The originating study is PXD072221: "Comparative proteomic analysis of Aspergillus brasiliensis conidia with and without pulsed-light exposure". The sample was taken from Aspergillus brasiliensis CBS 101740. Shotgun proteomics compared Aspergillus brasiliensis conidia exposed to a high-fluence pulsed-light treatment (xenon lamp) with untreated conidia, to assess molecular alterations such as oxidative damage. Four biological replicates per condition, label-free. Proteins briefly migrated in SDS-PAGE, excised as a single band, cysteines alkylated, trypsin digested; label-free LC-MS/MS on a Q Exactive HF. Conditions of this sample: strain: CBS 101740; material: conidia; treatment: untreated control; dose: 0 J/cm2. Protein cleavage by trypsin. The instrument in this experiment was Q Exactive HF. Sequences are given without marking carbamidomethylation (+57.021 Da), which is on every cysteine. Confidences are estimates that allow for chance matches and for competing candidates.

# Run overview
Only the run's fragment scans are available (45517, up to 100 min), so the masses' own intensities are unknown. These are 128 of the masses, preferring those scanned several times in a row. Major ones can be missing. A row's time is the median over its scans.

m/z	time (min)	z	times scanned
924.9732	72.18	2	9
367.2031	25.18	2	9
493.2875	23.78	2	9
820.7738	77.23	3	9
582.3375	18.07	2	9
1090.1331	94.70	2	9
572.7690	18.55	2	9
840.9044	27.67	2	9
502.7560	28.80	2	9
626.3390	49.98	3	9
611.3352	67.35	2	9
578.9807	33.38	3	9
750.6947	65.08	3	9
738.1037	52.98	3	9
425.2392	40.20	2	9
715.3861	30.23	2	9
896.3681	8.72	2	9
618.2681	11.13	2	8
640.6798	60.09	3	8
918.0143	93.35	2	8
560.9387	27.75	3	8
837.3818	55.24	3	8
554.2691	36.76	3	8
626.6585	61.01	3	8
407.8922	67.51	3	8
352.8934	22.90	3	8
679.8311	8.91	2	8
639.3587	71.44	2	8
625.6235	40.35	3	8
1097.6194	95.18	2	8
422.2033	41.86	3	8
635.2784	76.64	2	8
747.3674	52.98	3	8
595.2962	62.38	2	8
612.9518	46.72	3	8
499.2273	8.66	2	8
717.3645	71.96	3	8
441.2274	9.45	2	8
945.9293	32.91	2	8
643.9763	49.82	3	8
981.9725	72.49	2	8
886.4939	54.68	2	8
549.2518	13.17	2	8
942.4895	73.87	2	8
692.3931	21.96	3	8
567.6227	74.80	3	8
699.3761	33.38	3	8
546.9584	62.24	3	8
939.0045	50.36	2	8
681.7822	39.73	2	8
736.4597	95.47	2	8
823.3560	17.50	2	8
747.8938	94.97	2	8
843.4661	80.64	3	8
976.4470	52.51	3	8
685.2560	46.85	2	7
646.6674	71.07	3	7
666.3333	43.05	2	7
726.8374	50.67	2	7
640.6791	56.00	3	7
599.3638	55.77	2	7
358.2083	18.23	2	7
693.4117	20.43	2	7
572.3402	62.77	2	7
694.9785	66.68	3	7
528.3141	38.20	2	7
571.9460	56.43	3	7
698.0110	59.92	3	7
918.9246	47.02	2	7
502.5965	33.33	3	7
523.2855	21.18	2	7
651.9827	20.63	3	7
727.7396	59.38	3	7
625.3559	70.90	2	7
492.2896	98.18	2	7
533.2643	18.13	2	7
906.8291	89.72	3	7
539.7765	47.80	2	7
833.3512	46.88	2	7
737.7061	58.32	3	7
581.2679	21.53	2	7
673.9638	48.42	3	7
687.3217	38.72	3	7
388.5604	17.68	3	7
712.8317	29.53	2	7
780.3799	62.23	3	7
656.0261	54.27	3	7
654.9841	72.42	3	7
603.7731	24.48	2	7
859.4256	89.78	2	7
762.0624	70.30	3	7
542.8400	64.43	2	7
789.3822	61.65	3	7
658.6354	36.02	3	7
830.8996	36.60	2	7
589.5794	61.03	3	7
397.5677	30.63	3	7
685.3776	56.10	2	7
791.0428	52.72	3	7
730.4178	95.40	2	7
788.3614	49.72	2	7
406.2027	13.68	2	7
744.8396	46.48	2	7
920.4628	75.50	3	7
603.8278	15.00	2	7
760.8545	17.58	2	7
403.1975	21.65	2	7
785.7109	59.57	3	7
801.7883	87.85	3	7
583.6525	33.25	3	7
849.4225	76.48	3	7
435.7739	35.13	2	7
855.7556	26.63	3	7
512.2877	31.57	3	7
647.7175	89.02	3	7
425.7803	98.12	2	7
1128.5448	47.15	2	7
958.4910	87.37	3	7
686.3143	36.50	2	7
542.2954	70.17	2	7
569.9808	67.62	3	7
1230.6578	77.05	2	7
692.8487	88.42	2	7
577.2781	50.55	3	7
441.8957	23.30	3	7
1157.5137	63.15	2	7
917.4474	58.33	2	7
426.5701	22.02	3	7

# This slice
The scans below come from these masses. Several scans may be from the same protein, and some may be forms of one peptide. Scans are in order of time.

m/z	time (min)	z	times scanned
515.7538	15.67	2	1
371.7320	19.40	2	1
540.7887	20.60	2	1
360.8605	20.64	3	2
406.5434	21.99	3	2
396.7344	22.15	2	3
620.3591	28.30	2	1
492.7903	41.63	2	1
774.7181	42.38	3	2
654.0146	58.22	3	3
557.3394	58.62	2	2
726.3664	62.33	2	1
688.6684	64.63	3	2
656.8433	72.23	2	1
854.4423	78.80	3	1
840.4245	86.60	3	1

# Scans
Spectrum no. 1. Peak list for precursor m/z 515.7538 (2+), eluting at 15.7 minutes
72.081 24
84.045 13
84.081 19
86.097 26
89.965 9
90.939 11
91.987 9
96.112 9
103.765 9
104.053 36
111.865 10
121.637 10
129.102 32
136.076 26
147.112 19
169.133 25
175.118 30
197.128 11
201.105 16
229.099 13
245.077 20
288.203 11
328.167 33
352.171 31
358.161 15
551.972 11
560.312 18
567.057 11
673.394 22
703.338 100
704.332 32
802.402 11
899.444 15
Match: MPVPENTSR (98%)
From: Pyruvate dehydrogenase E1 component subunit alpha (ASPBRDRAFT_54744, A0A1L9UMV6)
Ion assignments:
| m/z | ion |
|---|---|
| 175.118 | y1 +R |
| 703.338 | y6 |
| 352.171 | y6^2+ |
| 802.402 | y7 +V |
| 899.444 | y8 +P |
| 229.099 | b2 +MP |
| 328.167 | b3 +V |
| 201.105 | a2 |
| 169.133 | internal PV-CO |
| 197.128 | internal PV |
| 72.081 | Imm-V |
| 84.045 | Imm-E-H2O |
| 104.053 | Imm-M |

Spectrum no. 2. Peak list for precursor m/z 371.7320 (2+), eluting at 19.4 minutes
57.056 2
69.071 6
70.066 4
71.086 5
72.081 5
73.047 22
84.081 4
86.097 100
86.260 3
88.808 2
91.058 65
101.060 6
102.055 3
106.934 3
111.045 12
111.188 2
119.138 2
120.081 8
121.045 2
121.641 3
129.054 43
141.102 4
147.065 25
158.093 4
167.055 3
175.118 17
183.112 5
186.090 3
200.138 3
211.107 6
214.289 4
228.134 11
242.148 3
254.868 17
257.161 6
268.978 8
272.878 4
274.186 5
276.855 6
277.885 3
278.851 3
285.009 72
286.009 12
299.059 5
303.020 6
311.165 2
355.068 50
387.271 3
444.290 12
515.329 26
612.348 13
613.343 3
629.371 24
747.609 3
Match: INAGIVR (99%)
From: malate dehydrogenase (ASPBRDRAFT_67945, A0A1L9UC22)
Ion assignments:
| m/z | ion |
|---|---|
| 175.118 | y1 +R |
| 274.186 | y2 +V |
| 387.271 | y3 +I |
| 444.290 | y4 +G |
| 515.329 | y5 +A |
| 629.371 | y6 +N |
| 228.134 | b2 +IN |
| 158.093 | y1-NH3 |
| 257.161 | y2-NH3 |
| 612.348 | y6-NH3 |
| 211.107 | b2-NH3 |
| 200.138 | a2 |
| 242.148 | internal AGI |
| 72.081 | Imm-V |
| 86.097 | Imm-L/I |

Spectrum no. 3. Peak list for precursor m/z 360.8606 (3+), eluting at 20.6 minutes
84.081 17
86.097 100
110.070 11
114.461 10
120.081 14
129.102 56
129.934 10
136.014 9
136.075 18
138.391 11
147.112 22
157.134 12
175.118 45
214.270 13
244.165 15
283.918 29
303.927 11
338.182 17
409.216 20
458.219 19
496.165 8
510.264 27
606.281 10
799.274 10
Match: DDKVITAYR (99%)
From: Pyruvate dehydrogenase E1 component subunit alpha (ASPBRDRAFT_54744, A0A1L9UMV6)
Ion assignments:
| m/z | ion |
|---|---|
| 175.118 | y1 +R |
| 338.182 | y2 +Y |
| 409.216 | y3 +A |
| 510.264 | y4 +T |
| 458.219 | b4 |
| 84.081 | Imm-K-NH3 |
| 86.097 | Imm-L/I |
| 136.075 | Imm-Y |

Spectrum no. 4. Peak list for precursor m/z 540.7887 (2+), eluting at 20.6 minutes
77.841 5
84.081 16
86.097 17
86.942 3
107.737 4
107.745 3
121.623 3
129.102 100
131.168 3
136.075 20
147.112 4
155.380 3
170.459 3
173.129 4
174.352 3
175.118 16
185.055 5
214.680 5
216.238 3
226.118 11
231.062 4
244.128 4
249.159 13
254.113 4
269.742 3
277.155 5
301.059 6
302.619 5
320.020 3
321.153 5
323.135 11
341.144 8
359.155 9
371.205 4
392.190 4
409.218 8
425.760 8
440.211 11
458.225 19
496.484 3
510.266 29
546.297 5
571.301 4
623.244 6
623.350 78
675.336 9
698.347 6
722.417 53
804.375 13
The same neutral mass as scan 3, at another charge and at about the same time. The peaks in common include scan 3's b4, y1, y3 and y4.
Match: DDKVITAYR (99%)
From: Pyruvate dehydrogenase E1 component subunit alpha (ASPBRDRAFT_54744, A0A1L9UMV6)
Ion assignments:
| m/z | ion |
|---|---|
| 175.118 | y1 +R |
| 409.218 | y3 +AY |
| 510.266 | y4 +T |
| 623.350 | y5 +I |
| 722.417 | y6 +V |
| 425.760 | y7^2+ +K |
| 231.062 | b2 +DD |
| 359.155 | b3 +K |
| 458.225 | b4 +V |
| 571.301 | b5 +I |
| 321.153 | y2-NH3 |
| 392.190 | y3-NH3 |
| 341.144 | b3-H2O |
| 440.211 | b4-H2O |
| 277.155 | b5-H2O^2+ |
| 244.128 | internal DK |
| 84.081 | Imm-K-NH3 |
| 86.097 | Imm-L/I |
| 136.075 | Imm-Y |

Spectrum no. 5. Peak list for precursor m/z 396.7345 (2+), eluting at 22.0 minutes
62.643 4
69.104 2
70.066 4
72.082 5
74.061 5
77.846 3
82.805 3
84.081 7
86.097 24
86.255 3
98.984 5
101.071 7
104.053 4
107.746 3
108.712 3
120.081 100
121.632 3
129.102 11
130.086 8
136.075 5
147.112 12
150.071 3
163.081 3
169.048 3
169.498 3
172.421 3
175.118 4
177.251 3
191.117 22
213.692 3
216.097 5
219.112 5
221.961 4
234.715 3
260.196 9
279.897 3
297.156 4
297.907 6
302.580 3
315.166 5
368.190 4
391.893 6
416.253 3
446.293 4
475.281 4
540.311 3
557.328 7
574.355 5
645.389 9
Match: FAQSVIK (98%)
From: malate dehydrogenase (ASPBRDRAFT_67945, A0A1L9UC22)
Ion assignments:
| m/z | ion |
|---|---|
| 147.112 | y1 +K |
| 260.196 | y2 +I |
| 446.293 | y4 +SV |
| 574.355 | y5 +Q |
| 645.389 | y6 +A |
| 219.112 | b2 +FA |
| 129.102 | y1-H2O |
| 130.086 | y1-NH3 |
| 557.328 | y5-NH3 |
| 191.117 | a2 |
| 216.097 | internal QS |
| 297.156 | internal QSV-H2O |
| 315.166 | internal QSV |
| 72.082 | Imm-V |
| 84.081 | Imm-K-NH3 |
| 86.097 | Imm-L/I |
| 101.071 | Imm-Q |
| 120.081 | Imm-F |

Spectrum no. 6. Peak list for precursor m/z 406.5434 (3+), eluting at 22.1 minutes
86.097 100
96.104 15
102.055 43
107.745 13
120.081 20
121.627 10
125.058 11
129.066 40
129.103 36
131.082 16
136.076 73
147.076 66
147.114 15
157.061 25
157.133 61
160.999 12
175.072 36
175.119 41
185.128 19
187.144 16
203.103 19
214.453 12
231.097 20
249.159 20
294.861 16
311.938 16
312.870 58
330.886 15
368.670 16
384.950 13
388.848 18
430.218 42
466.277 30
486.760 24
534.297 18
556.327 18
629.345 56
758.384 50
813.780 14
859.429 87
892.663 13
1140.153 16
Match: SSALTEYYKR (99%)
From: Pyruvate dehydrogenase E1 component subunit alpha (ASPBRDRAFT_54744, A0A1L9UMV6)
Ion assignments:
| m/z | ion |
|---|---|
| 175.119 | y1 +R |
| 466.277 | y3 +YK |
| 629.345 | y4 +Y |
| 758.384 | y5 +E |
| 859.429 | y6 +T |
| 430.218 | y6^2+ |
| 486.760 | y7^2+ +L |
| 175.072 | b2 +SS |
| 157.061 | b2-H2O |
| 147.076 | a2 |
| 157.133 | internal AL-CO |
| 185.128 | internal AL |
| 203.103 | internal TE-CO |
| 231.097 | internal TE |
| 86.097 | Imm-L/I |
| 102.055 | Imm-E |
| 136.076 | Imm-Y |

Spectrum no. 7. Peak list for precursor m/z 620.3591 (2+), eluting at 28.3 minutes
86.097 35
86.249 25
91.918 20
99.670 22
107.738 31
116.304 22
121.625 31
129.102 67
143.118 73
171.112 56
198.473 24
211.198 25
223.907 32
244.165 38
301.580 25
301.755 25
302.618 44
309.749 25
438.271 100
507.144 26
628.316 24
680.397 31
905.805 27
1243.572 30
Match: GIEFIKNPPPK (90%)
From: malate dehydrogenase (ASPBRDRAFT_67945, A0A1L9UC22)
Ion assignments:
| m/z | ion |
|---|---|
| 244.165 | y2 +PK |
| 438.271 | y4 +PP |
| 680.397 | y6 +KN |
| 171.112 | b2 +GI |
| 129.102 | y1-H2O |
| 143.118 | a2 |
| 86.097 | Imm-L/I |

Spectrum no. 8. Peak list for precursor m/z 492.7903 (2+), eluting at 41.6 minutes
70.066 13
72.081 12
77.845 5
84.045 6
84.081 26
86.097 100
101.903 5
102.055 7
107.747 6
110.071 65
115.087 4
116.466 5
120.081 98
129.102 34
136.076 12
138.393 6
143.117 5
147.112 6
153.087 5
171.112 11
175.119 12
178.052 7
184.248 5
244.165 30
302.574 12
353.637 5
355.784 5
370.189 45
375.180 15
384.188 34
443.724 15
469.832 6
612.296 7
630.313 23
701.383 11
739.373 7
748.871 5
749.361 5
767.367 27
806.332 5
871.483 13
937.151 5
Match: IGLASDALPK (99%)
From: Uncharacterized protein (ASPBRDRAFT_38929, A0A1L9UXU1)
Ion assignments:
| m/z | ion |
|---|---|
| 147.112 | y1 +K |
| 244.165 | y2 +P |
| 701.383 | y7 |
| 871.483 | y9 +GL |
| 171.112 | b2 +IG |
| 129.102 | y1-H2O |
| 143.117 | a2 |
| 70.066 | Imm-P |
| 84.081 | Imm-K-NH3 |
| 86.097 | Imm-L/I |

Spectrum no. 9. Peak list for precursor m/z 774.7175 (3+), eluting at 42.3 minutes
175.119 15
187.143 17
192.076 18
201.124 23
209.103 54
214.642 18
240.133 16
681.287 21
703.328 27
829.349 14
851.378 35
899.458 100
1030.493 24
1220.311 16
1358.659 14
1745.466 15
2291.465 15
Compared with scan 1, this peptide measures about 1291.64 Da heavier. Shared peaks include that scan's y1, y6 and y8.
Match: AHVDEEVAIAEKMPVPENTSR (90%)
From: Pyruvate dehydrogenase E1 component subunit alpha (ASPBRDRAFT_54744, A0A1L9UMV6)
Ion assignments:
| m/z | ion |
|---|---|
| 175.119 | y1 +R |
| 703.328 | y6 |
| 899.458 | y8 +PV |
| 1030.493 | y9 +M |
| 1358.659 | y12 +AEK |
| 209.103 | b2 +AH |
| 681.287 | b6 |
| 851.378 | b8 +VA |

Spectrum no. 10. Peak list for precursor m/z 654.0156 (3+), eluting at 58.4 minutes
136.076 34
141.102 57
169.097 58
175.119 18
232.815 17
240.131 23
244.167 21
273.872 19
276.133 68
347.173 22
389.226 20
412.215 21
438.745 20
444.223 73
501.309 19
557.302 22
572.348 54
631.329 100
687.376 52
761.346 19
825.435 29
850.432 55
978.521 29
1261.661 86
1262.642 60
Match: AAPAFQIPADKYDALVNR (98%)
From: malate dehydrogenase (ASPBRDRAFT_67945, A0A1L9UC22)
Ion assignments:
| m/z | ion |
|---|---|
| 175.119 | y1 +R |
| 501.309 | y4 +LVN |
| 572.348 | y5 +A |
| 687.376 | y6 +D |
| 850.432 | y7 +Y |
| 978.521 | y8 +K |
| 1261.661 | y11 +PAD |
| 631.329 | y11^2+ |
| 825.435 | y14^2+ +FQI |
| 240.131 | b3 +AAP |
| 141.102 | internal AP-CO |
| 169.097 | internal AP |
| 276.133 | internal FQ |
| 412.215 | internal PADK |
| 444.223 | internal PAFQ |
| 557.302 | internal PAFQI |
| 136.076 | Imm-Y |

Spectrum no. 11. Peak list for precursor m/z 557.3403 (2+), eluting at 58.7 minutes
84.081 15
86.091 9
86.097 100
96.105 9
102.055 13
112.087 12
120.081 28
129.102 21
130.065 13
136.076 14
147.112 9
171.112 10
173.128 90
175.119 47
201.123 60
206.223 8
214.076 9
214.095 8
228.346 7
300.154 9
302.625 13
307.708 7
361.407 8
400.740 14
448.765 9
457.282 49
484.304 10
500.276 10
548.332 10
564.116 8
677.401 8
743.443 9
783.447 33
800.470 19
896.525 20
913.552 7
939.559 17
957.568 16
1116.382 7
Match: SIIGELLGRR (99%)
From: Pyruvate dehydrogenase E1 component subunit alpha (ASPBRDRAFT_54744, A0A1L9UMV6)
Ion assignments:
| m/z | ion |
|---|---|
| 175.119 | y1 +R |
| 307.708 | y5^2+ |
| 743.443 | y6 +E |
| 800.470 | y7 +G |
| 400.740 | y7^2+ |
| 913.552 | y8 +I |
| 457.282 | y8^2+ |
| 201.123 | b2 +SI |
| 500.276 | b5 +IGE |
| 939.559 | b9 |
| 484.304 | y4-NH3 |
| 896.525 | y8-NH3 |
| 448.765 | y8-NH3^2+ |
| 173.128 | a2 |
| 548.332 | parent-H2O^2+ |
| 171.112 | internal IG |
| 300.154 | internal IGE |
| 86.097 | Imm-L/I |
| 102.055 | Imm-E |
| 112.087 | Imm-R-NH3 |

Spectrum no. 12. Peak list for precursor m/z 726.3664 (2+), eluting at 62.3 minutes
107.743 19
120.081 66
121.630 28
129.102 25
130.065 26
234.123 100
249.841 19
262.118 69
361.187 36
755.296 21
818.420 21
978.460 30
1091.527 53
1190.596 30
Match: NFVLCAETLADAK (90%)
From: alpha,alpha-trehalose-phosphate synthase (UDP-forming) (ASPBRDRAFT_36148, A0A1L9UZJ7)
Ion assignments:
| m/z | ion |
|---|---|
| 818.420 | y8 |
| 978.460 | y9 +C |
| 1091.527 | y10 +L |
| 1190.596 | y11 +V |
| 262.118 | b2 +NF |
| 361.187 | b3 +V |
| 129.102 | y1-H2O |
| 234.123 | a2 |
| 120.081 | Imm-F |

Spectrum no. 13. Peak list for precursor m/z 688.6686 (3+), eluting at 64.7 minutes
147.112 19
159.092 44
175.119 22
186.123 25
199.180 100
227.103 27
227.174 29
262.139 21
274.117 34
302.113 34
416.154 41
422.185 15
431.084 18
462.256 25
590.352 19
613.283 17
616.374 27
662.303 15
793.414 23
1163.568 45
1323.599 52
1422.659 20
Match: ILDWNVCSEDELKSLDK (99%)
From: Pyruvate dehydrogenase E1 component subunit alpha (ASPBRDRAFT_54744, A0A1L9UMV6)
Ion assignments:
| m/z | ion |
|---|---|
| 147.112 | y1 +K |
| 262.139 | y2 +D |
| 462.256 | y4 +SL |
| 590.352 | y5 +K |
| 1163.568 | y10 |
| 1323.599 | y11 +C |
| 662.303 | y11^2+ |
| 1422.659 | y12 +V |
| 227.174 | b2 +IL |
| 199.180 | a2 |
| 274.117 | internal DW-CO |
| 302.113 | internal DW |
| 416.154 | internal DWN |
| 159.092 | Imm-W |

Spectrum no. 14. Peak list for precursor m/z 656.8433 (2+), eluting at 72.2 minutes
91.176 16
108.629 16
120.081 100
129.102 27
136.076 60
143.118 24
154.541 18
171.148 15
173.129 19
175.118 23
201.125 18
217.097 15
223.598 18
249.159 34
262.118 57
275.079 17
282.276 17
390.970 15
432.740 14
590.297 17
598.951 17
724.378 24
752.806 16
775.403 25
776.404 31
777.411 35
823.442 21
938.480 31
Match: FGGLDVTESFIK (90%)
From: Uncharacterized protein (ASPBRDRAFT_38929, A0A1L9UXU1)
Ion assignments:
| m/z | ion |
|---|---|
| 724.378 | y6 |
| 823.442 | y7 +V |
| 938.480 | y8 +D |
| 262.118 | b3 +FGG |
| 129.102 | y1-H2O |
| 120.081 | Imm-F |

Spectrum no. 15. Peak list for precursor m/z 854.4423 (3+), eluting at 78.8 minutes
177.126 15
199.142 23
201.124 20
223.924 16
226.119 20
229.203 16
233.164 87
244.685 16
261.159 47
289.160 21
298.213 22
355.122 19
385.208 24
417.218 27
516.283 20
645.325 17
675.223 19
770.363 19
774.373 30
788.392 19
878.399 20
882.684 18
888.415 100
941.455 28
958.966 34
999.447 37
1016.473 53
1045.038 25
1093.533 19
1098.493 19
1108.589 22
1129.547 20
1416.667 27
Match: FIVGIDPQKFTDALQNEEVQNR (99%)
From: alpha,alpha-trehalose-phosphate synthase (UDP-forming) (ASPBRDRAFT_36148, A0A1L9UZJ7)
Ion assignments:
| m/z | ion |
|---|---|
| 289.160 | y2 +NR |
| 417.218 | y3 +Q |
| 516.283 | y4 +V |
| 645.325 | y5 +E |
| 774.373 | y6 +E |
| 888.415 | y7 +N |
| 1016.473 | y8 +Q |
| 1129.547 | y9 +L |
| 1416.667 | y12 +TDA |
| 958.966 | y16^2+ |
| 261.159 | b2 +FI |
| 999.447 | y8-NH3 |
| 233.164 | a2 |
| 226.119 | internal PQ |
| 385.208 | internal VGID |

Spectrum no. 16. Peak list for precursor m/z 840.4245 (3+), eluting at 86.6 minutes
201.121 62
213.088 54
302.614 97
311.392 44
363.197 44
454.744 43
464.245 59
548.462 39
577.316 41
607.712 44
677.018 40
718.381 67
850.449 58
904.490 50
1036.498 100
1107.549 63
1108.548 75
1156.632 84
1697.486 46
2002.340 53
Match: SVNFSELTALYSVADACLLTSTR as its M+1 isotope (60%)
From: alpha,alpha-trehalose-phosphate synthase (UDP-forming) (ASPBRDRAFT_36148, A0A1L9UZJ7), if the peptide is right
Ion assignments:
| m/z | ion |
|---|---|
| 363.197 | y3 +STR |
| 464.245 | y4 +T |
| 850.449 | y7 +CLL |
| 1036.498 | y9 +DA |
| 1107.549 | y10 +A |
| 1108.548 | y10 isotope |

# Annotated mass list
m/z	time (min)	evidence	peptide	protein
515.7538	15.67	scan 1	MPVPENTSR	Pyruvate dehydrogenase E1 component subunit alpha (A0A1L9UMV6)
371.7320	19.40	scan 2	INAGIVR	malate dehydrogenase (A0A1L9UC22)
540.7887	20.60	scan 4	DDKVITAYR	Pyruvate dehydrogenase E1 component subunit alpha (A0A1L9UMV6)
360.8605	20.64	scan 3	DDKVITAYR	Pyruvate dehydrogenase E1 component subunit alpha (A0A1L9UMV6)
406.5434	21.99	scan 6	SSALTEYYKR	Pyruvate dehydrogenase E1 component subunit alpha (A0A1L9UMV6)
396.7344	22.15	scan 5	FAQSVIK	malate dehydrogenase (A0A1L9UC22)
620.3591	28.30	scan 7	GIEFIKNPPPK	malate dehydrogenase (A0A1L9UC22)
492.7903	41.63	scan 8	IGLASDALPK	Uncharacterized protein (A0A1L9UXU1)
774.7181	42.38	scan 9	AHVDEEVAIAEKMPVPENTSR	Pyruvate dehydrogenase E1 component subunit alpha (A0A1L9UMV6)
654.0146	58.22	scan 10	AAPAFQIPADKYDALVNR	malate dehydrogenase (A0A1L9UC22)
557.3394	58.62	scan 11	SIIGELLGRR	Pyruvate dehydrogenase E1 component subunit alpha (A0A1L9UMV6)
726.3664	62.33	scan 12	NFVLCAETLADAK	alpha,alpha-trehalose-phosphate synthase (UDP-forming) (A0A1L9UZJ7)
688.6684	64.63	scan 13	ILDWNVCSEDELKSLDK	Pyruvate dehydrogenase E1 component subunit alpha (A0A1L9UMV6)
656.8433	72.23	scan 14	FGGLDVTESFIK	Uncharacterized protein (A0A1L9UXU1)
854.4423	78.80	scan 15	FIVGIDPQKFTDALQNEEVQNR	alpha,alpha-trehalose-phosphate synthase (UDP-forming) (A0A1L9UZJ7)
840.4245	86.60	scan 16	SVNFSELTALYSVADACLLTSTR as its M+1 isotope (uncertain)	alpha,alpha-trehalose-phosphate synthase (UDP-forming) (A0A1L9UZJ7), if the peptide is right

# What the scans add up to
- Scans 1, 3, 4, 6, 9, 11 and 13: 6 peptides of Pyruvate dehydrogenase E1 component subunit alpha (ASPBRDRAFT_54744, A0A1L9UMV6). These scans cover residues 124-132, 146-155, 249-258, 337-353 and 357-377 of its 404 residues.
- Scans 2, 5, 7 and 10: 4 peptides of malate dehydrogenase (ASPBRDRAFT_67945, A0A1L9UC22). These scans cover residues 94-100, 191-208, 237-243 and 320-330 of its 330 residues.
- Scans 8 and 14: 2 peptides of Uncharacterized protein (ASPBRDRAFT_38929, A0A1L9UXU1). These scans cover residues 124-133 and 385-396 of its 719 residues.
- Scans 12 and 15: 2 peptides of alpha,alpha-trehalose-phosphate synthase (UDP-forming) (ASPBRDRAFT_36148, A0A1L9UZJ7). These scans cover residues 205-217 and 236-257 of its 471 residues. Scan 16 may belong here too.